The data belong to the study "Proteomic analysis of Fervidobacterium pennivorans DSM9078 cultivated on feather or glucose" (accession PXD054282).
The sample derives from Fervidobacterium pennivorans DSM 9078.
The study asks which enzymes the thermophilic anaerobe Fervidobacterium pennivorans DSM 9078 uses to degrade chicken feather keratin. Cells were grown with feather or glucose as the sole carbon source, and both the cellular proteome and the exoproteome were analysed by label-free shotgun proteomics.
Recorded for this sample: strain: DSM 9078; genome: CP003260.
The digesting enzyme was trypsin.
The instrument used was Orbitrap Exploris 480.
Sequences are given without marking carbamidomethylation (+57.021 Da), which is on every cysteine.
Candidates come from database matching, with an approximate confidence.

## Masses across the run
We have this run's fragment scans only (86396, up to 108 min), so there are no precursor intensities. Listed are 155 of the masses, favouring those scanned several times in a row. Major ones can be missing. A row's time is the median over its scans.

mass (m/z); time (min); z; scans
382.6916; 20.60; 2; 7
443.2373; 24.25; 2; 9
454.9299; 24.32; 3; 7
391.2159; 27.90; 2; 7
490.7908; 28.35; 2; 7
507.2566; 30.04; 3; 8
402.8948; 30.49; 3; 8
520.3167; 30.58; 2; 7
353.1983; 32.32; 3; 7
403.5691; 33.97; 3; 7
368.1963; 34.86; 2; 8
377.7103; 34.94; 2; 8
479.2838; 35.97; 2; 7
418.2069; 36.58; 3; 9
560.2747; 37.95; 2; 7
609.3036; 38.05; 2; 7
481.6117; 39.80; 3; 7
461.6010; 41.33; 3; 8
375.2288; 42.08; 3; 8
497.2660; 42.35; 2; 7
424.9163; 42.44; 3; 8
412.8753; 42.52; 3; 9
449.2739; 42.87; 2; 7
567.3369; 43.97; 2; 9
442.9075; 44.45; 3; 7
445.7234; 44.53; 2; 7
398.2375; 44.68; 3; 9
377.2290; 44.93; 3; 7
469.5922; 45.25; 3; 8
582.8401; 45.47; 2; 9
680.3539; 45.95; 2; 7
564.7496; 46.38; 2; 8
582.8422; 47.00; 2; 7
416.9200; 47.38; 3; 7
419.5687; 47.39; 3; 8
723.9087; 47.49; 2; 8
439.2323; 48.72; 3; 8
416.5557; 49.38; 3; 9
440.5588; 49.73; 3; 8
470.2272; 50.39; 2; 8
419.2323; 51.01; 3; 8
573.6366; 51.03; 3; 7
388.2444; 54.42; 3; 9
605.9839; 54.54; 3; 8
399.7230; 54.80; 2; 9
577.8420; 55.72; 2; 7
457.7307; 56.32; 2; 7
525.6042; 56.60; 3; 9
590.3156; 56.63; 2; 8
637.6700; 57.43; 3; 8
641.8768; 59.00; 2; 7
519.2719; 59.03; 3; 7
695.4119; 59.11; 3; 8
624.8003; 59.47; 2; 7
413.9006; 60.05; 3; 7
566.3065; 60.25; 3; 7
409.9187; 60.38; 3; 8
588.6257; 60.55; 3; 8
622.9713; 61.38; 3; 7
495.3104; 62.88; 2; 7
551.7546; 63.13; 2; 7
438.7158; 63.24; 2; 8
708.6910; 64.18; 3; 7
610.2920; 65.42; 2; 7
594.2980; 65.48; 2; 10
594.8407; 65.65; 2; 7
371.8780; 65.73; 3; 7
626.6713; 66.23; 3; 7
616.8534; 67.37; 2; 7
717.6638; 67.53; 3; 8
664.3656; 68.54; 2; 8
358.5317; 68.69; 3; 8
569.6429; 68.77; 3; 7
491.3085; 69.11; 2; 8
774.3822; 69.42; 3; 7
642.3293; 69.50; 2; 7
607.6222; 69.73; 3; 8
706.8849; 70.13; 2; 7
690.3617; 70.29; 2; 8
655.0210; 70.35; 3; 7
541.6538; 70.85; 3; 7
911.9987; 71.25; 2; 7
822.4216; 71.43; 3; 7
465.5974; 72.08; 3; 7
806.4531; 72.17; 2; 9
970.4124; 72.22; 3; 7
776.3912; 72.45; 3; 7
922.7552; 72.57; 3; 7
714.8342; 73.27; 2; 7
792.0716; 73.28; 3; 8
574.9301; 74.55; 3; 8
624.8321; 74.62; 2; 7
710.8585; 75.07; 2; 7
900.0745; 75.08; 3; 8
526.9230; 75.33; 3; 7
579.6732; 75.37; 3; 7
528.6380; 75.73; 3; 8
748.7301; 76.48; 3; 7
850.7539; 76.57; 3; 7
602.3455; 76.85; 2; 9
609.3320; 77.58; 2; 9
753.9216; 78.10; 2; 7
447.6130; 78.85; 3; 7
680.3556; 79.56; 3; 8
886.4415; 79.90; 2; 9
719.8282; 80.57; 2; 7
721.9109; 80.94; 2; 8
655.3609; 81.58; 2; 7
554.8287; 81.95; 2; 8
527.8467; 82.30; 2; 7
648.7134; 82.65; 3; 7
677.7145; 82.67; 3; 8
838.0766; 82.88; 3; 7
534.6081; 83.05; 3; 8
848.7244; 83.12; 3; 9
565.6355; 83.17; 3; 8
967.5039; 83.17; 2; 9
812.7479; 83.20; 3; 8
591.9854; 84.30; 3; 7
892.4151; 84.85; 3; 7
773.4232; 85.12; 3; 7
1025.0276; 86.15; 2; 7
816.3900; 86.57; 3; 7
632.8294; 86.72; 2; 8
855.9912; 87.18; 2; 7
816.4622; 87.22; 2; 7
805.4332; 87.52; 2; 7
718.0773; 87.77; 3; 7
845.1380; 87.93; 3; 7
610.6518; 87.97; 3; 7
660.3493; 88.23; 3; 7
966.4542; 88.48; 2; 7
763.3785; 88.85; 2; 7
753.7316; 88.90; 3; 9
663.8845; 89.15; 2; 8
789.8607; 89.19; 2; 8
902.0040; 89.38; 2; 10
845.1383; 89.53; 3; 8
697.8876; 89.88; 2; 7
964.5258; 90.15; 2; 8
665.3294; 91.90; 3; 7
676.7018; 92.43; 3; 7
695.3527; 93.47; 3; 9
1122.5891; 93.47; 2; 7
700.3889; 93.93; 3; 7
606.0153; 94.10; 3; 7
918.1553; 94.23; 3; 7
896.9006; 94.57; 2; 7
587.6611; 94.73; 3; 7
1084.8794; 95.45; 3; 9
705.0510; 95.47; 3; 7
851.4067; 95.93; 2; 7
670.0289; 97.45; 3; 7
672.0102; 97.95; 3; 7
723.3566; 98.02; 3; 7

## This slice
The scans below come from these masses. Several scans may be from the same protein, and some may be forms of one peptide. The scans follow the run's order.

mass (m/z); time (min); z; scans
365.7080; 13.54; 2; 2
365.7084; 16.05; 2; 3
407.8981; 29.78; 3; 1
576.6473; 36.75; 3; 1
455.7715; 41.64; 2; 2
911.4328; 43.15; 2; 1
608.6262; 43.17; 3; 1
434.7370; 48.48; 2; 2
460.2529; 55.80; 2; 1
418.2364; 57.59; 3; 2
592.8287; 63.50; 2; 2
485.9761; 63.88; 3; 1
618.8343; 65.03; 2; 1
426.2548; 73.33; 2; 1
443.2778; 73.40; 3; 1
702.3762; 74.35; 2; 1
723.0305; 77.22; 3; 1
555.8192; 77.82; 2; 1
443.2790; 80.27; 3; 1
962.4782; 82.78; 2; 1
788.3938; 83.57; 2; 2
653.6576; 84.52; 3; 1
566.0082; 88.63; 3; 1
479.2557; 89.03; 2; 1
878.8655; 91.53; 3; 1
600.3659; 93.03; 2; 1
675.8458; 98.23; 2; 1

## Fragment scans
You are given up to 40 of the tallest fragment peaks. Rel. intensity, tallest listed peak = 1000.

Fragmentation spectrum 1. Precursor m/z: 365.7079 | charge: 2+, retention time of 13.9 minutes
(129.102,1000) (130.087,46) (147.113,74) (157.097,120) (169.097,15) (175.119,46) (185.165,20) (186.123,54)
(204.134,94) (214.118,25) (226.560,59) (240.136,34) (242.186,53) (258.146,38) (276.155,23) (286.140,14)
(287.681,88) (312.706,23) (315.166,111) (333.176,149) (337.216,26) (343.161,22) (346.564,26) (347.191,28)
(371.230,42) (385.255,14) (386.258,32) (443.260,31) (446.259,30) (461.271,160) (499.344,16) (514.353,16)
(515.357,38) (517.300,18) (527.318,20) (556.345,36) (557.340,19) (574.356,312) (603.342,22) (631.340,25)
Top hit: VANIEGK (98%)
From: Thioredoxin-related protein (Ferpe_1183, H9UCN3)
Annotation: [(147.11, "y_1 +K"), (204.13, "y_2 +G"), (333.18, "y_3 +E"), (446.26, "y_4 +I"), (631.34, "y_6 +AN"), (129.10, "y_1-H2O"), (130.09, "y_1-NH3"), (186.12, "y_2-H2O"), (315.17, "y_3-H2O")]

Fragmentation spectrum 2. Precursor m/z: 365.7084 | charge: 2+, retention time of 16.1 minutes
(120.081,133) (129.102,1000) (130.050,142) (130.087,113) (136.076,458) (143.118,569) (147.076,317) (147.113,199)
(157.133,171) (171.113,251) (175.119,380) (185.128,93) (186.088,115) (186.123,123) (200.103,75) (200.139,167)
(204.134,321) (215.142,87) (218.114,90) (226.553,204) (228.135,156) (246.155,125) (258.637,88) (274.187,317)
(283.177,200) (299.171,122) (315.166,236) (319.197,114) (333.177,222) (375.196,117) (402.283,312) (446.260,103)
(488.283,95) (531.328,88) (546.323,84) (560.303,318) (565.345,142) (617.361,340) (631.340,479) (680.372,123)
Same precursor as scan 1, but 2 min later. Shared peaks include scan 1's y_1, y_2, y_3, y_4 and y_6.
Top hit: VANIEGK (99%)
From: Thioredoxin-related protein (Ferpe_1183, H9UCN3)
Annotation: [(147.11, "y_1 +K"), (204.13, "y_2 +G"), (333.18, "y_3 +E"), (446.26, "y_4 +I"), (560.30, "y_5 +N"), (631.34, "y_6 +A"), (171.11, "b_2 +VA"), (129.10, "y_1-H2O"), (130.09, "y_1-NH3"), (186.12, "y_2-H2O"), (315.17, "y_3-H2O"), (143.12, "a_2"), (299.17, "internal-ANI")]

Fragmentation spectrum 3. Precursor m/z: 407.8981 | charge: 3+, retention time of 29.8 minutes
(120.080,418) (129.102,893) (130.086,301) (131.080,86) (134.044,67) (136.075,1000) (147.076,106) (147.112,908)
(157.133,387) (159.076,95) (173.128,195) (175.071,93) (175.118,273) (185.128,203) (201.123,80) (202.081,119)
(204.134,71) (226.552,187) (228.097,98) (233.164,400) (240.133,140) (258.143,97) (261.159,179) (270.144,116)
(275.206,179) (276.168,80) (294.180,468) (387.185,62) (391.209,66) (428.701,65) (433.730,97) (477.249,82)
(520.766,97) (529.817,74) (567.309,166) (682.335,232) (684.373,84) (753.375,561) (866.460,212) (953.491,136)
Top hit: YSNLKEIVQK (60%)
From: N6-adenine-specific DNA methylase (Ferpe_1278, H9UCW5), if the peptide is right
Annotation: [(147.11, "y_1 +K"), (529.82, "y_9++"), (129.10, "y_1-H2O"), (130.09, "y_1-NH3"), (258.14, "y_2-NH3"), (136.08, "imm Y")]

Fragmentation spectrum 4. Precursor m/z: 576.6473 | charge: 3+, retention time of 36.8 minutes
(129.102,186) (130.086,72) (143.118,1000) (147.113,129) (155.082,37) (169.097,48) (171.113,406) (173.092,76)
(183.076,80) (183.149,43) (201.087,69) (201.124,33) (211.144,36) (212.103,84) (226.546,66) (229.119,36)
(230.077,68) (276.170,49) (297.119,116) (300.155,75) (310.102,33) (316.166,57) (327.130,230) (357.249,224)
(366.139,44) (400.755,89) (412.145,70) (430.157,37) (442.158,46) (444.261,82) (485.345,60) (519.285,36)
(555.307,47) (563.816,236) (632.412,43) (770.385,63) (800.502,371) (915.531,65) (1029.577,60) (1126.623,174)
Top hit: EALKDLQNLSEKPSR (60%)
From: N6-adenine-specific DNA methylase (Ferpe_1278, H9UCW5), if the peptide is right
Annotation: [(201.09, "b_2 +EA"), (300.16, "y_5-NH3++"), (183.08, "b_2-H2O"), (173.09, "a_2")]
Likely also present: AVEANDPNDPAFKPIK, 3+, precursor 575.96. Ions: y_1 147.11, b_2 171.11, y_3 357.25, y_4 485.35, y_5 632.41, y_7 800.50, y_8 915.53, y_9 1029.58, y_10 1126.62

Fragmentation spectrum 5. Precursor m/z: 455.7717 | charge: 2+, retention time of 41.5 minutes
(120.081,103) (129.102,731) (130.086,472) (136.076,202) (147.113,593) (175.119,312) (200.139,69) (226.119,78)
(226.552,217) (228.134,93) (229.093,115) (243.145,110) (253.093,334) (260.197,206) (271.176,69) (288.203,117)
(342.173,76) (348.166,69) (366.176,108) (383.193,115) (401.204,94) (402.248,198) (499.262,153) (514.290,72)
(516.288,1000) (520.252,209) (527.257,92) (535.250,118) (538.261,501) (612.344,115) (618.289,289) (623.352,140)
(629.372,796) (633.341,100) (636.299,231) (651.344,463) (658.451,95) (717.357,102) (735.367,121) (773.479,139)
Top hit: HDLTALIK (99%)
From: DUF5723 domain-containing protein (Ferpe_1911, H9UEL7)
Annotation: [(147.11, "y_1 +K"), (260.20, "y_2 +I"), (658.45, "y_6"), (773.48, "y_7 +D"), (253.09, "b_2 +HD"), (366.18, "b_3 +L"), (538.26, "b_5 +TA"), (651.34, "b_6 +L"), (129.10, "y_1-H2O"), (130.09, "y_1-NH3"), (348.17, "b_3-H2O"), (520.25, "b_5-H2O"), (633.34, "b_6-H2O"), (623.35, "a_6"), (401.20, "internal-DLTA")]
Likely also present: KNYETVLNNIR, 3+, precursor 455.25. Ions: y_1 175.12, b_2 243.15, y_2 288.20, y_3 402.25, y_4 516.29, b_4 535.25, y_5 629.37, b_5 636.30, b_6 735.37

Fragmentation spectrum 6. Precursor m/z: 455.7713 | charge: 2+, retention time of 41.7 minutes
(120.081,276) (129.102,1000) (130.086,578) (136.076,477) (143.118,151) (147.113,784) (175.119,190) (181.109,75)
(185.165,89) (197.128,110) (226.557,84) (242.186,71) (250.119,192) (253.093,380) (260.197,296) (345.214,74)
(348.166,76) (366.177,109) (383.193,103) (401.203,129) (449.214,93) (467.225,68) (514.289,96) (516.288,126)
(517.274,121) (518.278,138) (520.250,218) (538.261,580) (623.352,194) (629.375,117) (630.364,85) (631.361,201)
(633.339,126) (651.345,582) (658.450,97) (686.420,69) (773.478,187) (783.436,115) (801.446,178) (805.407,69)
The same precursor as scan 5 and at about the same time. The peaks in common include scan 5's b_2, b_3, b_5, b_6, y_1, y_2, y_6 and y_7.
Top hit: HDLTALIK (99%)
From: DUF5723 domain-containing protein (Ferpe_1911, H9UEL7)
Annotation: [(147.11, "y_1 +K"), (260.20, "y_2 +I"), (658.45, "y_6"), (773.48, "y_7 +D"), (253.09, "b_2 +HD"), (366.18, "b_3 +L"), (467.23, "b_4 +T"), (538.26, "b_5 +A"), (651.35, "b_6 +L"), (129.10, "y_1-H2O"), (130.09, "y_1-NH3"), (242.19, "y_2-H2O"), (348.17, "b_3-H2O"), (449.21, "b_4-H2O"), (520.25, "b_5-H2O"), (633.34, "b_6-H2O"), (623.35, "a_6"), (401.20, "internal-DLTA")]

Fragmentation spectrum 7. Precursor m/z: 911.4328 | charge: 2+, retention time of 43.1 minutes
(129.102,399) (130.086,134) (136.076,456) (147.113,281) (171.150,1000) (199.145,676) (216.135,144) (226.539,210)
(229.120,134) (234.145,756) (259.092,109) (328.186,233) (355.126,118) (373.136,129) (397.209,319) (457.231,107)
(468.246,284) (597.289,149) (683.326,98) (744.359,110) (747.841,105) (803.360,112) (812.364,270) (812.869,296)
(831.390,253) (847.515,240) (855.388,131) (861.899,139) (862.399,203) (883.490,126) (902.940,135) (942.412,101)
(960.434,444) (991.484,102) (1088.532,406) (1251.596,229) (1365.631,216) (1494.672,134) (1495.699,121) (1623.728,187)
Top hit: VVEENYKESFEAYSK (99%)
From: Thioredoxin-related protein (Ferpe_1183, H9UCN3)
Annotation: [(147.11, "y_1 +K"), (234.15, "y_2 +S"), (397.21, "y_3 +Y"), (468.25, "y_4 +A"), (597.29, "y_5 +E"), (744.36, "y_6 +F"), (831.39, "y_7 +S"), (960.43, "y_8 +E"), (1088.53, "y_9 +K"), (1251.60, "y_10 +Y"), (1365.63, "y_11 +N"), (683.33, "y_11++"), (1494.67, "y_12 +E"), (747.84, "y_12++"), (1623.73, "y_13 +E"), (812.36, "y_13++"), (861.90, "y_14++ +V"), (199.15, "b_2 +VV"), (328.19, "b_3 +E"), (457.23, "b_4 +E"), (991.48, "b_8"), (129.10, "y_1-H2O"), (130.09, "y_1-NH3"), (216.14, "y_2-H2O"), (803.36, "y_13-H2O++"), (171.15, "a_2"), (229.12, "internal-VE"), (259.09, "internal-EE"), (355.13, "internal-EEN-H2O"), (373.14, "internal-EEN"), (136.08, "imm Y"), (812.87, "y_13++ M+1"), (862.40, "y_14++ M+1")]

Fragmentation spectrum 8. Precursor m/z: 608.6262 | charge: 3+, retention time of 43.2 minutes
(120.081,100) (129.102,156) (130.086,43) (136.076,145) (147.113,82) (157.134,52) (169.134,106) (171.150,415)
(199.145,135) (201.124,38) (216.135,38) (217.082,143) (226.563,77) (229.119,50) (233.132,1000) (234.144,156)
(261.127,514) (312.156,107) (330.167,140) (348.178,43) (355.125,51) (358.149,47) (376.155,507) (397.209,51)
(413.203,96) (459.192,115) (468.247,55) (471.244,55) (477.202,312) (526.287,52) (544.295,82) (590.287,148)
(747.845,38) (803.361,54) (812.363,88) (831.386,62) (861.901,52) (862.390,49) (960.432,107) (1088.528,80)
Top hit: VVEENYKESFEAYSK at M+2 (99%)
From: Thioredoxin-related protein (Ferpe_1183, H9UCN3)
Annotation: [(147.11, "y_1 +K"), (234.14, "y_2 +S"), (397.21, "y_3 +Y"), (468.25, "y_4 +A"), (831.39, "y_7 +SFE"), (960.43, "y_8 +E"), (1088.53, "y_9 +K"), (747.85, "y_12++ +ENY"), (812.36, "y_13++ +E"), (861.90, "y_14++ +V"), (199.15, "b_2 +VV"), (129.10, "y_1-H2O"), (130.09, "y_1-NH3"), (216.14, "y_2-H2O"), (803.36, "y_13-H2O++"), (171.15, "a_2"), (120.08, "imm F"), (136.08, "imm Y")]

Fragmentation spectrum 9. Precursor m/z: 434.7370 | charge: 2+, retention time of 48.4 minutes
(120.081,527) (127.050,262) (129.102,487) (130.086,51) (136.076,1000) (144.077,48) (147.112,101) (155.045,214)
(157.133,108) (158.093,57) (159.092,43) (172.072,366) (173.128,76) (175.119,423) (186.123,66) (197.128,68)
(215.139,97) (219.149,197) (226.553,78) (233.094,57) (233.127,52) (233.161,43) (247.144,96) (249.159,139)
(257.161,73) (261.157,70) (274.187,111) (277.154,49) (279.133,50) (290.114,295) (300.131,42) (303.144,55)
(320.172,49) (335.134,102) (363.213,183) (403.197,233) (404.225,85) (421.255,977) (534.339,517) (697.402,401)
Top hit: GNYIFVR (99%)
From: Thioredoxin-related protein (Ferpe_1183, H9UCN3)
Annotation: [(175.12, "y_1 +R"), (274.19, "y_2 +V"), (421.26, "y_3 +F"), (534.34, "y_4 +I"), (697.40, "y_5 +Y"), (172.07, "b_2 +GN"), (335.13, "b_3 +Y"), (158.09, "y_1-NH3"), (257.16, "y_2-NH3"), (404.23, "y_3-NH3"), (155.05, "b_2-NH3"), (144.08, "a_2"), (219.15, "internal-FV-CO"), (247.14, "internal-FV"), (249.16, "internal-YI-CO"), (261.16, "internal-IF"), (277.15, "internal-YI"), (120.08, "imm F"), (136.08, "imm Y")]

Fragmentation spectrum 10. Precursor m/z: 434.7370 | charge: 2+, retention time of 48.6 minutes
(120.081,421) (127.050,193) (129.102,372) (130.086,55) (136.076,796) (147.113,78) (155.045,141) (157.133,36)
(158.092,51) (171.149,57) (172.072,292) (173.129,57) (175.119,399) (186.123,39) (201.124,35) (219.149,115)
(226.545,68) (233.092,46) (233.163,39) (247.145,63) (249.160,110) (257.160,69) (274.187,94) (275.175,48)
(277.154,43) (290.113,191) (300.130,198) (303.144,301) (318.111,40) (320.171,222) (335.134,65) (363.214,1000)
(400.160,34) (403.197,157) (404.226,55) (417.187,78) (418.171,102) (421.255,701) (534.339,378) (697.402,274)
Same precursor as scan 9 and at about the same time. Shared peaks include that scan's b_2, b_3, y_1, y_2, y_3, y_4 and y_5.
Top hit: GNYIFVR (99%)
From: Thioredoxin-related protein (Ferpe_1183, H9UCN3)
Annotation: [(175.12, "y_1 +R"), (274.19, "y_2 +V"), (421.26, "y_3 +F"), (534.34, "y_4 +I"), (697.40, "y_5 +Y"), (172.07, "b_2 +GN"), (335.13, "b_3 +Y"), (158.09, "y_1-NH3"), (257.16, "y_2-NH3"), (404.23, "y_3-NH3"), (155.05, "b_2-NH3"), (318.11, "b_3-NH3"), (219.15, "internal-FV-CO"), (247.15, "internal-FV"), (249.16, "internal-YI-CO"), (277.15, "internal-YI"), (120.08, "imm F"), (136.08, "imm Y")]

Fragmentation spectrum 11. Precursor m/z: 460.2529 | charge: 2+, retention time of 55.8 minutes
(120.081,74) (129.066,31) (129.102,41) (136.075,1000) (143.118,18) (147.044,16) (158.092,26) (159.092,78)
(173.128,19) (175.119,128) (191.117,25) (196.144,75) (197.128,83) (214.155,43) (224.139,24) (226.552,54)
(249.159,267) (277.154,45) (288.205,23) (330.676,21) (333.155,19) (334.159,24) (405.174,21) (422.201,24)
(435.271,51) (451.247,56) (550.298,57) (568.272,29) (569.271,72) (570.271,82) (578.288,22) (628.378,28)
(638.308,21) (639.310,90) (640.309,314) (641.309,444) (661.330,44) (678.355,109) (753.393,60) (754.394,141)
Top hit: QIQDFLR (99%)
From: Thioredoxin-related protein (Ferpe_1183, H9UCN3)
Annotation: [(175.12, "y_1 +R"), (288.21, "y_2 +L"), (435.27, "y_3 +F"), (550.30, "y_4 +D"), (678.36, "y_5 +Q"), (158.09, "y_1-NH3"), (661.33, "y_5-NH3"), (330.68, "y_5-H2O++"), (224.14, "b_2-H2O"), (214.16, "a_2"), (451.25, "precursor-H2O++"), (120.08, "imm F")]

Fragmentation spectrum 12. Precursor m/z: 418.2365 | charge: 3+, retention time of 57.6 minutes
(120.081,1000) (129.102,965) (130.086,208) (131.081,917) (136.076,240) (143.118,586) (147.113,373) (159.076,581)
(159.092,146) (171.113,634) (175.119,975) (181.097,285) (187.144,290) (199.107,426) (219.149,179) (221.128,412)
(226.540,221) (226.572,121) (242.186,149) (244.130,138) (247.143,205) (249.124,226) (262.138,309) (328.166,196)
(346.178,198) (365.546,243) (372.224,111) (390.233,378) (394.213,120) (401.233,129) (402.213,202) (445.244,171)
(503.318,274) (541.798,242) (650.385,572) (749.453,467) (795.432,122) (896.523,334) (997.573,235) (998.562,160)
Top hit: GTPTFVFLKDK (99%)
From: Thioredoxin-related protein (Ferpe_1183, H9UCN3)
Annotation: [(147.11, "y_1 +K"), (262.14, "y_2 +D"), (390.23, "y_3 +K"), (503.32, "y_4 +L"), (650.39, "y_5 +F"), (749.45, "y_6 +V"), (896.52, "y_7 +F"), (997.57, "y_8 +T"), (365.55, "y_9+++ +P"), (159.08, "b_2 +GT"), (129.10, "y_1-H2O"), (130.09, "y_1-NH3"), (244.13, "y_2-H2O"), (372.22, "y_3-H2O"), (131.08, "a_2"), (171.11, "internal-TP-CO"), (181.10, "internal-TP-H2O"), (199.11, "internal-TP"), (219.15, "internal-FV-CO"), (221.13, "internal-TF-CO"), (242.19, "internal-LK"), (247.14, "internal-FV"), (249.12, "internal-TF"), (328.17, "internal-PTF-H2O"), (346.18, "internal-PTF"), (394.21, "internal-FVF"), (445.24, "internal-PTFV"), (120.08, "imm F")]

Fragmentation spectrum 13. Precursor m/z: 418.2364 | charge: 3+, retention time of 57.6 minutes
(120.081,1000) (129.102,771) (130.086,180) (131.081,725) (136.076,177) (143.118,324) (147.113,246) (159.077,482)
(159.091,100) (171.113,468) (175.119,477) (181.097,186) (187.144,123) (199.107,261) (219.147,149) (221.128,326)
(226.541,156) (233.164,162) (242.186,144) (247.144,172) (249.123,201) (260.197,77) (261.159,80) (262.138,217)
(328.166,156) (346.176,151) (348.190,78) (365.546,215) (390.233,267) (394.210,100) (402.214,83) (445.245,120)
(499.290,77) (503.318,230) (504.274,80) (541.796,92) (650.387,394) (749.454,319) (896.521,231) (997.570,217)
Same precursor as scan 12 and at about the same time. Shared peaks include that scan's y_2, y_3, y_4, y_5, y_6, y_7, y_8 and y_9+++.
Top hit: GTPTFVFLKDK (99%)
From: Thioredoxin-related protein (Ferpe_1183, H9UCN3)
Annotation: [(147.11, "y_1 +K"), (262.14, "y_2 +D"), (390.23, "y_3 +K"), (503.32, "y_4 +L"), (650.39, "y_5 +F"), (749.45, "y_6 +V"), (896.52, "y_7 +F"), (997.57, "y_8 +T"), (499.29, "y_8++"), (365.55, "y_9+++ +P"), (159.08, "b_2 +GT"), (129.10, "y_1-H2O"), (130.09, "y_1-NH3"), (131.08, "a_2"), (171.11, "internal-TP-CO"), (181.10, "internal-TP-H2O"), (199.11, "internal-TP"), (219.15, "internal-FV-CO"), (221.13, "internal-TF-CO"), (233.16, "internal-FL-CO"), (242.19, "internal-LK"), (247.14, "internal-FV"), (249.12, "internal-TF"), (261.16, "internal-FL"), (328.17, "internal-PTF-H2O"), (346.18, "internal-PTF"), (348.19, "internal-TFV"), (394.21, "internal-FVF"), (445.25, "internal-PTFV"), (120.08, "imm F")]

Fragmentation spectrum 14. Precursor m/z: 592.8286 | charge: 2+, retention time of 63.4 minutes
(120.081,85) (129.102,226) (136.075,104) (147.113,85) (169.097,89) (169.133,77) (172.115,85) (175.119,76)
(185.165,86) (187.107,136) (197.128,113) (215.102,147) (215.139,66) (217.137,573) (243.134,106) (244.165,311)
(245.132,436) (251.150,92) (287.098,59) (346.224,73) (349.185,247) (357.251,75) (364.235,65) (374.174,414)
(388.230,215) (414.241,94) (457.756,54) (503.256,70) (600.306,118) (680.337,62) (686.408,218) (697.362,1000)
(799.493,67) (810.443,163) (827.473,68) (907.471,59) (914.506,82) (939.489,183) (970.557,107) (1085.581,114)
Top hit: VDGNISLELPK (99%)
From: DUF5723 domain-containing protein (Ferpe_1911, H9UEL7)
Annotation: [(147.11, "y_1 +K"), (244.17, "y_2 +P"), (357.25, "y_3 +L"), (686.41, "y_6 +SLE"), (799.49, "y_7 +I"), (970.56, "y_9 +GN"), (1085.58, "y_10 +D"), (215.10, "b_2 +VD"), (129.10, "y_1-H2O"), (187.11, "a_2")]

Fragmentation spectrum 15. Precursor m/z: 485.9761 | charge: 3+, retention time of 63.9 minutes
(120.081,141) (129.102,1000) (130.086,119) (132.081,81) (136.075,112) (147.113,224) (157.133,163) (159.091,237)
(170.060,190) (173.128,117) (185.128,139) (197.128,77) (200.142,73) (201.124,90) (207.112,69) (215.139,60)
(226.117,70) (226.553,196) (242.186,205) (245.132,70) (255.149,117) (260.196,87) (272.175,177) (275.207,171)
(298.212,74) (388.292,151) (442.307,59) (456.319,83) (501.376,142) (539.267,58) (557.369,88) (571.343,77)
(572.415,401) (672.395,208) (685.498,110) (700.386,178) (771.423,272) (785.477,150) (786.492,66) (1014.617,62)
Top hit: KITVEEAIAILKK (99%)
From: DUF2089 domain-containing protein (Ferpe_0358, H9UAF5)
Annotation: [(147.11, "y_1 +K"), (275.21, "y_2 +K"), (388.29, "y_3 +L"), (501.38, "y_4 +I"), (572.42, "y_5 +A"), (685.50, "y_6 +I"), (1014.62, "y_9 +EEA"), (242.19, "b_2 +KI"), (442.31, "b_4 +TV"), (571.34, "b_5 +E"), (700.39, "b_6 +E"), (771.42, "b_7 +A"), (129.10, "y_1-H2O"), (130.09, "y_1-NH3"), (298.21, "internal-IAI")]
Likely also present: WLDTPVIK, 2+, precursor 486.28. Ions: y_2 260.20, y_4 456.32, y_5 557.37, y_6 672.40, y_7 785.48

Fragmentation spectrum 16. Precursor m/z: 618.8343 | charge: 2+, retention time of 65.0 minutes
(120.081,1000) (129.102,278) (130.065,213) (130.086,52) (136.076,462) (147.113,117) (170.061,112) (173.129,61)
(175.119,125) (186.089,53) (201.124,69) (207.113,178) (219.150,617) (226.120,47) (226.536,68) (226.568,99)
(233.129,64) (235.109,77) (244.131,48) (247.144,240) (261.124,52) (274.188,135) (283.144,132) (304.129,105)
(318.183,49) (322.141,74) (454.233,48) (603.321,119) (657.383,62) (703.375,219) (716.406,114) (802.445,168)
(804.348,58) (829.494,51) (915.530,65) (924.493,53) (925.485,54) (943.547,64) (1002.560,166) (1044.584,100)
Top hit: AYSLVSLNDVR (99%)
From: DUF5723 domain-containing protein (Ferpe_1911, H9UEL7)
Annotation: [(175.12, "y_1 +R"), (274.19, "y_2 +V"), (703.38, "y_6"), (802.45, "y_7 +V"), (915.53, "y_8 +L"), (1002.56, "y_9 +S"), (235.11, "b_2 +AY"), (322.14, "b_3 +S"), (304.13, "b_3-H2O"), (603.32, "b_6-H2O"), (716.41, "b_7-H2O"), (207.11, "a_2"), (136.08, "imm Y")]

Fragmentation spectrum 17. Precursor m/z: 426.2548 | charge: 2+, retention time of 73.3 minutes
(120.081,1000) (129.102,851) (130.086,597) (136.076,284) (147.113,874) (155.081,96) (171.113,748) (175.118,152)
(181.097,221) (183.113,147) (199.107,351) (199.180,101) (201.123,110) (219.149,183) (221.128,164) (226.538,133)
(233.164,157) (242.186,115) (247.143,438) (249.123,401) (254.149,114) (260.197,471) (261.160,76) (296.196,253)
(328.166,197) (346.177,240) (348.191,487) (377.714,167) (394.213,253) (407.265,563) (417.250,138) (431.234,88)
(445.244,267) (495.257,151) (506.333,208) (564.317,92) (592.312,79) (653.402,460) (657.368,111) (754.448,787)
Top hit: PTFVFLK (99%)
From: Thioredoxin-related protein (Ferpe_1183, H9UCN3)
Annotation: [(147.11, "y_1 +K"), (260.20, "y_2 +L"), (407.27, "y_3 +F"), (506.33, "y_4 +V"), (653.40, "y_5 +F"), (754.45, "y_6 +T"), (199.11, "b_2 +PT"), (346.18, "b_3 +F"), (445.24, "b_4 +V"), (592.31, "b_5 +F"), (129.10, "y_1-H2O"), (130.09, "y_1-NH3"), (242.19, "y_2-H2O"), (181.10, "b_2-H2O"), (328.17, "b_3-H2O"), (171.11, "a_2"), (564.32, "a_5"), (417.25, "precursor-H2O++"), (219.15, "internal-FV-CO"), (221.13, "internal-TF-CO"), (233.16, "internal-FL-CO"), (247.14, "internal-FV"), (249.12, "internal-TF"), (261.16, "internal-FL"), (348.19, "internal-TFV"), (394.21, "internal-FVF"), (495.26, "internal-TFVF"), (120.08, "imm F")]

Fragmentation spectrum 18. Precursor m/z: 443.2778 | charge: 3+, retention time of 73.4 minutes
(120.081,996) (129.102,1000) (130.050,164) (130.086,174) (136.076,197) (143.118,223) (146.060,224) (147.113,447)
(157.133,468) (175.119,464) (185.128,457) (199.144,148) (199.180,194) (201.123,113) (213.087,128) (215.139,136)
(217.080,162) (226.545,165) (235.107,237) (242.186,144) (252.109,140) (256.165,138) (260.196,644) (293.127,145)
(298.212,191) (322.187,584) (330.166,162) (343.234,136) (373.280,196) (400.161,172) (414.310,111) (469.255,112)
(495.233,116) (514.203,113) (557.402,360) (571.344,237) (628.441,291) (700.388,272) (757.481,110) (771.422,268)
Against scan 15, the neutral mass is about 128.09 Da lighter. Recurring here: scan 15's b_2, b_5, b_6, b_7 and y_1. Moved by the same mass: that scan's y_3 to 260.20 (y_2 here), y_4 to 373.28 (y_3 here), y_6 to 557.40 (y_5 here).
Top hit: KITVEEAIAILK (99%)
From: DUF2089 domain-containing protein (Ferpe_0358, H9UAF5)
Annotation: [(147.11, "y_1 +K"), (260.20, "y_2 +L"), (373.28, "y_3 +I"), (557.40, "y_5 +IA"), (628.44, "y_6 +A"), (757.48, "y_7 +E"), (242.19, "b_2 +KI"), (343.23, "b_3 +T"), (571.34, "b_5 +VE"), (700.39, "b_6 +E"), (771.42, "b_7 +A"), (129.10, "y_1-H2O"), (130.09, "y_1-NH3"), (256.17, "internal-AIA"), (298.21, "internal-IAI"), (330.17, "internal-TVE")]

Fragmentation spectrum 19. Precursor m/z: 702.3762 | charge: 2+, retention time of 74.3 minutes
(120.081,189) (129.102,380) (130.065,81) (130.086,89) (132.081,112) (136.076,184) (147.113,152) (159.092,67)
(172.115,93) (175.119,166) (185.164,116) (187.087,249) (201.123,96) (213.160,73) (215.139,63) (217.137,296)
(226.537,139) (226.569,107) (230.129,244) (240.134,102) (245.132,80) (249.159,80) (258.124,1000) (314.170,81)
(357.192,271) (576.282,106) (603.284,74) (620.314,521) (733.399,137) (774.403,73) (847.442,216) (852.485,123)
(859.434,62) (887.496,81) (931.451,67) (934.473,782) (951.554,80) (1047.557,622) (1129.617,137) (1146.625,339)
Top hit: AWVISNLPYGQR (99%)
From: N6-adenine-specific DNA methylase (Ferpe_1278, H9UCW5)
Annotation: [(175.12, "y_1 +R"), (620.31, "y_5"), (733.40, "y_6 +L"), (847.44, "y_7 +N"), (934.47, "y_8 +S"), (1047.56, "y_9 +I"), (1146.63, "y_10 +V"), (258.12, "b_2 +AW"), (357.19, "b_3 +V"), (603.28, "y_5-NH3"), (230.13, "a_2"), (185.16, "internal-VI-CO"), (201.12, "internal-IS"), (213.16, "internal-VI"), (136.08, "imm Y"), (159.09, "imm W")]

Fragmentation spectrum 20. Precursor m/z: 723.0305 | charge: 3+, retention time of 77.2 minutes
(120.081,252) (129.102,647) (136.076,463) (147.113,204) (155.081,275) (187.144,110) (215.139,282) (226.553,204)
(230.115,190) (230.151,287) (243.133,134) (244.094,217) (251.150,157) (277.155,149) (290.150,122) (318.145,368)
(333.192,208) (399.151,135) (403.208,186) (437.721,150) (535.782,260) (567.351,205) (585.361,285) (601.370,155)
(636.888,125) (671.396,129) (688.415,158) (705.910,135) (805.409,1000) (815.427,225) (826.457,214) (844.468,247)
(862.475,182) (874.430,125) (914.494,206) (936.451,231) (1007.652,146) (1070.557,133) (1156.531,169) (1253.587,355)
Top hit: DKTQITQVPGYMPADDFLK (90%)
From: Thioredoxin-related protein (Ferpe_1183, H9UCN3)
Annotation: [(147.11, "y_1 +K"), (805.41, "y_7"), (403.21, "y_7++"), (936.45, "y_8 +M"), (1156.53, "y_10 +GY"), (1253.59, "y_11 +P"), (815.43, "b_7"), (914.49, "b_8 +V"), (129.10, "y_1-H2O"), (318.15, "internal-PGY"), (399.15, "internal-PADD"), (120.08, "imm F"), (136.08, "imm Y")]

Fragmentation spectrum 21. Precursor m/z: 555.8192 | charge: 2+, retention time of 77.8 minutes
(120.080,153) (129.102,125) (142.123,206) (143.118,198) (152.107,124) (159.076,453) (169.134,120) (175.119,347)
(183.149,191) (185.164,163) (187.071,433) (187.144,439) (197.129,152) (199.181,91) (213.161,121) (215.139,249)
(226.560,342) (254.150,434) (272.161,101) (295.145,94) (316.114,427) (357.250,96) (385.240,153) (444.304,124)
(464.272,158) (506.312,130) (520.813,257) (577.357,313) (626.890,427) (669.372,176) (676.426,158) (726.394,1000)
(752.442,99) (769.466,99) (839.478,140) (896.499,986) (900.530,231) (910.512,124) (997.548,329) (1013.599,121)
Top hit: LTGIGYFALR (99%)
From: DUF2089 domain-containing protein (Ferpe_0358, H9UAF5)
Annotation: [(175.12, "y_1 +R"), (506.31, "y_4 +FAL"), (669.37, "y_5 +Y"), (726.39, "y_6 +G"), (839.48, "y_7 +I"), (896.50, "y_8 +G"), (997.55, "y_9 +T"), (215.14, "b_2 +LT"), (272.16, "b_3 +G"), (197.13, "b_2-H2O"), (254.15, "b_3-H2O"), (187.14, "a_2"), (159.08, "internal-TG"), (120.08, "imm F")]

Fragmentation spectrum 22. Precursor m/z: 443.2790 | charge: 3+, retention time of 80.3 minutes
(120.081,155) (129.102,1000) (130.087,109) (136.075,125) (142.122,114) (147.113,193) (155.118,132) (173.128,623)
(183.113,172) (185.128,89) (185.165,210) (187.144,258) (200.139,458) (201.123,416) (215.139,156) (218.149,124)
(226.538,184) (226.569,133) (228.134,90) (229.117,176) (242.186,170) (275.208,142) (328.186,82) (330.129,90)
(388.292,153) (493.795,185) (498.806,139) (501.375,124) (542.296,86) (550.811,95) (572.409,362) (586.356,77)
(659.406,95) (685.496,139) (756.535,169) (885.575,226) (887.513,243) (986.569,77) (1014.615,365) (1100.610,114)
Compared with scan 15, the neutral mass is about 128.09 Da lighter. Shared peaks include scan 15's y_1, y_2, y_3, y_4, y_5, y_6 and y_9.
Top hit: ITVEEAIAILKK (99%)
From: DUF2089 domain-containing protein (Ferpe_0358, H9UAF5)
Annotation: [(147.11, "y_1 +K"), (275.21, "y_2 +K"), (388.29, "y_3 +L"), (501.38, "y_4 +I"), (572.41, "y_5 +A"), (685.50, "y_6 +I"), (756.54, "y_7 +A"), (885.58, "y_8 +E"), (1014.62, "y_9 +E"), (215.14, "b_2 +IT"), (129.10, "y_1-H2O"), (130.09, "y_1-NH3"), (498.81, "y_9-H2O++"), (187.14, "a_2"), (330.13, "internal-EEA")]

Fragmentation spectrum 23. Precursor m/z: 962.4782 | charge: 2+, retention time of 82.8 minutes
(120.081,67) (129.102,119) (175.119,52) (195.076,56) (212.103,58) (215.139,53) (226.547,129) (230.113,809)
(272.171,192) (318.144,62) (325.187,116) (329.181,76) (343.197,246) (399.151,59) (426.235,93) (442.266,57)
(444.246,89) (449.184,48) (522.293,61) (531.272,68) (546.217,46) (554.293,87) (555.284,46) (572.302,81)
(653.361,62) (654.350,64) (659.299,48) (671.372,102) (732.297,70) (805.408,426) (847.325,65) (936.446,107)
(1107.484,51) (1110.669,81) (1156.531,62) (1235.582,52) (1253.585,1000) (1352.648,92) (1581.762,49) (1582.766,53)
Against scan 20, this peptide measures about 243.13 Da lighter. The peaks in common include that scan's y_7, y_8, y_10 and y_11. Shifted by that mass: that scan's b_7 to 572.30 (b_5 here), b_8 to 671.37 (b_6 here).
Top hit: TQITQVPGYMPADDFLK (99%)
From: Thioredoxin-related protein (Ferpe_1183, H9UCN3)
Annotation: [(522.29, "y_4"), (805.41, "y_7 +PAD"), (936.45, "y_8 +M"), (1156.53, "y_10 +GY"), (1253.59, "y_11 +P"), (1352.65, "y_12 +V"), (1581.76, "y_14 +TQ"), (230.11, "b_2 +TQ"), (343.20, "b_3 +I"), (444.25, "b_4 +T"), (572.30, "b_5 +Q"), (671.37, "b_6 +V"), (129.10, "y_1-H2O"), (1235.58, "y_11-H2O"), (212.10, "b_2-H2O"), (325.19, "b_3-H2O"), (426.24, "b_4-H2O"), (554.29, "b_5-H2O"), (653.36, "b_6-H2O"), (654.35, "b_6-NH3"), (215.14, "internal-IT"), (318.14, "internal-PGY"), (329.18, "internal-TQV"), (399.15, "internal-PADD"), (442.27, "internal-ITQV"), (449.18, "internal-PGYM"), (546.22, "internal-PADDF"), (659.30, "internal-PADDFL"), (120.08, "imm F"), (1582.77, "y_14 M+1")]

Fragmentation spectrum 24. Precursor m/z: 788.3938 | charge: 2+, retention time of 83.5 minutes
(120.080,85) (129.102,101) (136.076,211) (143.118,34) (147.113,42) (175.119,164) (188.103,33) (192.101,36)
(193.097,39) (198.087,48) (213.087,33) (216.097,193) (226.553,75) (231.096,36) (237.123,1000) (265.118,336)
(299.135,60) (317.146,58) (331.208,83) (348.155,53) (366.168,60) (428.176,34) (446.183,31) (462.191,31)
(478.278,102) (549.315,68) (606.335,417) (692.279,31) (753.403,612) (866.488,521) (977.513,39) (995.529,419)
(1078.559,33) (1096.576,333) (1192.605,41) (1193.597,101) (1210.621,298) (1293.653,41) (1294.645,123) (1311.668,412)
Top hit: TYTNTELFGAFGVR (99%)
From: Thioredoxin-related protein (Ferpe_1183, H9UCN3)
Annotation: [(175.12, "y_1 +R"), (331.21, "y_3 +GV"), (478.28, "y_4 +F"), (549.32, "y_5 +A"), (606.34, "y_6 +G"), (753.40, "y_7 +F"), (866.49, "y_8 +L"), (995.53, "y_9 +E"), (1096.58, "y_10 +T"), (1210.62, "y_11 +N"), (1311.67, "y_12 +T"), (265.12, "b_2 +TY"), (366.17, "b_3 +T"), (977.51, "y_9-H2O"), (1078.56, "y_10-H2O"), (1192.61, "y_11-H2O"), (1193.60, "y_11-NH3"), (1293.65, "y_12-H2O"), (1294.65, "y_12-NH3"), (348.16, "b_3-H2O"), (237.12, "a_2"), (188.10, "internal-TN-CO"), (198.09, "internal-TN-H2O"), (213.09, "internal-TE-H2O"), (216.10, "internal-TN"), (231.10, "internal-TE"), (299.14, "internal-TNT-H2O"), (317.15, "internal-TNT"), (120.08, "imm F"), (136.08, "imm Y")]

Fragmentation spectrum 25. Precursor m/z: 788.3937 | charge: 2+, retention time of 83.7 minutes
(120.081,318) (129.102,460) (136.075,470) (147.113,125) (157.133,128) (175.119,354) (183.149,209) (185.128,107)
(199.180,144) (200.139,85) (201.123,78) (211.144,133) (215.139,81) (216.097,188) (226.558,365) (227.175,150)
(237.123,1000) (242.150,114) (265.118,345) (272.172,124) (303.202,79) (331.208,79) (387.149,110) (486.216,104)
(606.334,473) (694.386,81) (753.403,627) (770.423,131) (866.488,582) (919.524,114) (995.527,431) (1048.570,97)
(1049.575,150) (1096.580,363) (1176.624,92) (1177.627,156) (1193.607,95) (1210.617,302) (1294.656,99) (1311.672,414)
The same precursor as scan 24 and at about the same time. The peaks in common include scan 24's y_3, y_6, y_7, y_8, y_9, y_10, y_11 and y_12.
Top hit: TYTNTELFGAFGVR (99%)
From: Thioredoxin-related protein (Ferpe_1183, H9UCN3)
Annotation: [(175.12, "y_1 +R"), (331.21, "y_3 +GV"), (606.33, "y_6 +GAF"), (753.40, "y_7 +F"), (866.49, "y_8 +L"), (995.53, "y_9 +E"), (1096.58, "y_10 +T"), (1210.62, "y_11 +N"), (1311.67, "y_12 +T"), (265.12, "b_2 +TY"), (237.12, "a_2"), (216.10, "internal-TN"), (120.08, "imm F"), (136.08, "imm Y")]

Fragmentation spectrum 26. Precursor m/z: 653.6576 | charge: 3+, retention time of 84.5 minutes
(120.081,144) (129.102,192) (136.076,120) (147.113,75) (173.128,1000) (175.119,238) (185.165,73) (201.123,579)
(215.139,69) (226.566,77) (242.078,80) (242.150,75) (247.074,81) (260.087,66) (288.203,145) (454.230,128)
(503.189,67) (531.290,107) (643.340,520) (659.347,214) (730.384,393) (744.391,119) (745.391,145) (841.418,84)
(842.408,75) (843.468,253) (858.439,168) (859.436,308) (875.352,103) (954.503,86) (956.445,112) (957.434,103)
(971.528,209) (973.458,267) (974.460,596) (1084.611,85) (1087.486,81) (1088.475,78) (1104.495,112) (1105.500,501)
Top hit: GSDIDCQVIQIAQENLR (99%)
From: N6-adenine-specific DNA methylase (Ferpe_1278, H9UCW5)
Annotation: [(175.12, "y_1 +R"), (288.20, "y_2 +L"), (531.29, "y_4 +EN"), (659.35, "y_5 +Q"), (730.38, "y_6 +A"), (843.47, "y_7 +I"), (971.53, "y_8 +Q"), (1084.61, "y_9 +I"), (260.09, "b_3 +GSD"), (875.35, "b_8"), (954.50, "y_8-NH3"), (242.08, "b_3-H2O"), (503.19, "internal-DCQV")]

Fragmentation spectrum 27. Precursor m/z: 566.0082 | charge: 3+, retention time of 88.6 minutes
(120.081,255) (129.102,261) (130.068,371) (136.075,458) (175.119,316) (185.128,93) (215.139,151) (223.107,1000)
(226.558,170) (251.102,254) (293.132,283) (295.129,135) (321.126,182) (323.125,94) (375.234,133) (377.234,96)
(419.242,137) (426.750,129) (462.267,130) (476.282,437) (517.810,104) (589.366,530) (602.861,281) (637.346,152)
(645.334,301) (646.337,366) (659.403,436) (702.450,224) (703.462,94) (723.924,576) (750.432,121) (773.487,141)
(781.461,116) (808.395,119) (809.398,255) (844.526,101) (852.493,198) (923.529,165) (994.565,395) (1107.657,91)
Top hit: APLRETIAAAIITLSR (99%)
From: N6-adenine-specific DNA methylase (Ferpe_1278, H9UCW5)
Annotation: [(175.12, "y_1 +R"), (375.23, "y_3 +LS"), (476.28, "y_4 +T"), (589.37, "y_5 +I"), (702.45, "y_6 +I"), (773.49, "y_7 +A"), (844.53, "y_8 +A"), (781.46, "b_7"), (852.49, "b_8 +A"), (426.75, "b_8++"), (923.53, "b_9 +A"), (462.27, "b_9++"), (994.57, "b_10 +A"), (1107.66, "b_11 +I")]

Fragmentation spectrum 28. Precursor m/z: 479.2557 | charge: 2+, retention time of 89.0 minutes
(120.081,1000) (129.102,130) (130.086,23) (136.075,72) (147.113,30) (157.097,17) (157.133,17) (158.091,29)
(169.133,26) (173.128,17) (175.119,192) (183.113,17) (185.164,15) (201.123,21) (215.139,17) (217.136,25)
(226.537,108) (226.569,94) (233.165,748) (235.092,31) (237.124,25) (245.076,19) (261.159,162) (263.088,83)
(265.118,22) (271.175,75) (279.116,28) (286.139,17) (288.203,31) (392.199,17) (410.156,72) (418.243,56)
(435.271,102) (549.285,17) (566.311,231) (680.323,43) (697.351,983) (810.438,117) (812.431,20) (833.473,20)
Top hit: FIMMFLR (99%)
From: DUF2089 domain-containing protein (Ferpe_0358, H9UAF5)
Annotation: [(175.12, "y_1 +R"), (288.20, "y_2 +L"), (435.27, "y_3 +F"), (566.31, "y_4 +M"), (697.35, "y_5 +M"), (810.44, "y_6 +I"), (261.16, "b_2 +FI"), (392.20, "b_3 +M"), (158.09, "y_1-NH3"), (271.18, "y_2-NH3"), (418.24, "y_3-NH3"), (549.29, "y_4-NH3"), (680.32, "y_5-NH3"), (233.17, "a_2"), (235.09, "internal-MM-CO"), (263.09, "internal-MM"), (279.12, "internal-MF"), (410.16, "internal-MMF"), (120.08, "imm F")]

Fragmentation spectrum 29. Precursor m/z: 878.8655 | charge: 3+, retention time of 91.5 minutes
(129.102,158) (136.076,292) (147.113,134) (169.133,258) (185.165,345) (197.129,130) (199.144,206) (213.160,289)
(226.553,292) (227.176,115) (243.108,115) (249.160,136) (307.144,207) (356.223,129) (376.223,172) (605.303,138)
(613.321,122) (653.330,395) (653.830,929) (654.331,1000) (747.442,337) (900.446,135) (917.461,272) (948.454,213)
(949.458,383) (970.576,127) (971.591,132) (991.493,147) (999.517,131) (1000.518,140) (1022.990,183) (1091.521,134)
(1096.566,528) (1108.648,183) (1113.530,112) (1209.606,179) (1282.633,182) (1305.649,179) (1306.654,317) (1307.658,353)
Top hit: unknown

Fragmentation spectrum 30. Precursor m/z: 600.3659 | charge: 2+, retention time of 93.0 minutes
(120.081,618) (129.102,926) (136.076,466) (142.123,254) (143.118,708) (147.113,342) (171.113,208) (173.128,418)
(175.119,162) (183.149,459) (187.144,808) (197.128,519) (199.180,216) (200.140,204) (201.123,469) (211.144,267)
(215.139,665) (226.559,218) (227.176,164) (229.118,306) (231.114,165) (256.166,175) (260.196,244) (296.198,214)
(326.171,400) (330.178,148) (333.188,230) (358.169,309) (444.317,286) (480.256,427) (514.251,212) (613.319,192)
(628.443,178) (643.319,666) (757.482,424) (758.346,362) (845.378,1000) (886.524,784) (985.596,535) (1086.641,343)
Against scan 18, the neutral mass is about 128.09 Da lighter. Shared peaks include that scan's y_1, y_2, y_6 and y_7. Moved by the same mass: that scan's b_3 to 215.14 (b_2 here).
Top hit: ITVEEAIAILK (99%)
From: DUF2089 domain-containing protein (Ferpe_0358, H9UAF5)
Annotation: [(147.11, "y_1 +K"), (260.20, "y_2 +L"), (444.32, "y_4 +AI"), (628.44, "y_6 +AI"), (757.48, "y_7 +E"), (886.52, "y_8 +E"), (985.60, "y_9 +V"), (1086.64, "y_10 +T"), (215.14, "b_2 +IT"), (129.10, "y_1-H2O"), (197.13, "b_2-H2O"), (296.20, "b_3-H2O"), (187.14, "a_2"), (256.17, "internal-AIA")]

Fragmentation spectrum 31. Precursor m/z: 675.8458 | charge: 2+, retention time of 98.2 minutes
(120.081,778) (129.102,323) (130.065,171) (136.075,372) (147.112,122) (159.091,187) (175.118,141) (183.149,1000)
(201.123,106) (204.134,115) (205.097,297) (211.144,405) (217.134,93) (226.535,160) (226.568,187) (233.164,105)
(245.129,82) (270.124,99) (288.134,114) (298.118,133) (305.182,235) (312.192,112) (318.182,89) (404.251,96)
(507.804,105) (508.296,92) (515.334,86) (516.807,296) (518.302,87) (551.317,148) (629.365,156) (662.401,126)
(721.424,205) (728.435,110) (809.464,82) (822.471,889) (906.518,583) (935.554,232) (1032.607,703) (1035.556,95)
Top hit: EWEPFFLAGVR (99%)
From: Uncharacterized protein (JM64_06555, A0A172T5T5)
Annotation: [(175.12, "y_1 +R"), (515.33, "y_5"), (662.40, "y_6 +F"), (809.46, "y_7 +F"), (906.52, "y_8 +P"), (1035.56, "y_9 +E"), (298.12, "b_2-H2O"), (288.13, "a_2"), (120.08, "imm F"), (159.09, "imm W")]
Likely also present: FGIPITGLFVTGK, 2+, precursor 675.40. Ions: y_1 147.11, y_2 204.13, b_2 205.10, y_3 305.18, b_3 318.18, y_4 404.25, y_5 551.32, b_6 629.37, y_7 721.42, y_8 822.47, y_9 935.55, y_10 1032.61

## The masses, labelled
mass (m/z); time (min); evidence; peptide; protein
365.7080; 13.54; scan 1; VANIEGK; Thioredoxin-related protein (H9UCN3)
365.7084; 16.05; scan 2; VANIEGK; Thioredoxin-related protein (H9UCN3)
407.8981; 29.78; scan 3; YSNLKEIVQK (uncertain); N6-adenine-specific DNA methylase (H9UCW5), if the peptide is right
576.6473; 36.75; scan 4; EALKDLQNLSEKPSR (uncertain); N6-adenine-specific DNA methylase (H9UCW5), if the peptide is right
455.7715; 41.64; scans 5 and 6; HDLTALIK; DUF5723 domain-containing protein (H9UEL7)
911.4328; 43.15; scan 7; VVEENYKESFEAYSK; Thioredoxin-related protein (H9UCN3)
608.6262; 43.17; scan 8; VVEENYKESFEAYSK at M+2; Thioredoxin-related protein (H9UCN3)
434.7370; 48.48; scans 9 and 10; GNYIFVR; Thioredoxin-related protein (H9UCN3)
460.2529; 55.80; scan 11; QIQDFLR; Thioredoxin-related protein (H9UCN3)
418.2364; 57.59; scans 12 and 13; GTPTFVFLKDK; Thioredoxin-related protein (H9UCN3)
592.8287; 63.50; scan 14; VDGNISLELPK; DUF5723 domain-containing protein (H9UEL7)
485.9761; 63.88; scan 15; KITVEEAIAILKK; DUF2089 domain-containing protein (H9UAF5)
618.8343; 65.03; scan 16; AYSLVSLNDVR; DUF5723 domain-containing protein (H9UEL7)
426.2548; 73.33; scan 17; PTFVFLK; Thioredoxin-related protein (H9UCN3)
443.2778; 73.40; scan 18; KITVEEAIAILK; DUF2089 domain-containing protein (H9UAF5)
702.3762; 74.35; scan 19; AWVISNLPYGQR; N6-adenine-specific DNA methylase (H9UCW5)
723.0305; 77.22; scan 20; DKTQITQVPGYMPADDFLK; Thioredoxin-related protein (H9UCN3)
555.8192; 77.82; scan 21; LTGIGYFALR; DUF2089 domain-containing protein (H9UAF5)
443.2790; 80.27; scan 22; ITVEEAIAILKK; DUF2089 domain-containing protein (H9UAF5)
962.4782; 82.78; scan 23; TQITQVPGYMPADDFLK; Thioredoxin-related protein (H9UCN3)
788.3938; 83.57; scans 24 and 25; TYTNTELFGAFGVR; Thioredoxin-related protein (H9UCN3)
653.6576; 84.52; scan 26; GSDIDCQVIQIAQENLR; N6-adenine-specific DNA methylase (H9UCW5)
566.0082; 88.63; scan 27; APLRETIAAAIITLSR; N6-adenine-specific DNA methylase (H9UCW5)
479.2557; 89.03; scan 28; FIMMFLR; DUF2089 domain-containing protein (H9UAF5)
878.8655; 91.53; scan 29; unknown; -
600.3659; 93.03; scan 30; ITVEEAIAILK; DUF2089 domain-containing protein (H9UAF5)
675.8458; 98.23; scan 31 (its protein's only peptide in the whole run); EWEPFFLAGVR; Uncharacterized protein (A0A172T5T5) (rests on one peptide)

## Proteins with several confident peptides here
- Scans 1, 2, 7, 8, 9, 10, 11, 12, 13, 17, 20, 23, 24 and 25: 9 peptides of Thioredoxin-related protein (Ferpe_1183, H9UCN3). These scans cover residues 40-46, 72-85, 99-140 and 148-162 of its 232 residues.
- Scans 5, 6, 14 and 16: 3 peptides of DUF5723 domain-containing protein (Ferpe_1911, H9UEL7). These scans cover residues 36-43, 113-123 and 207-217 of its 406 residues.
- Scans 15, 18, 21, 22, 28 and 30: 6 peptides of DUF2089 domain-containing protein (Ferpe_0358, H9UAF5). These scans cover residues 48-54, 65-74 and 109-121 of its 132 residues.
- Scans 19, 26 and 27: 3 peptides of N6-adenine-specific DNA methylase (Ferpe_1278, H9UCW5). These scans cover residues 176-191, 266-282 and 311-322 of its 379 residues. Scans 3 and 4 may belong here too.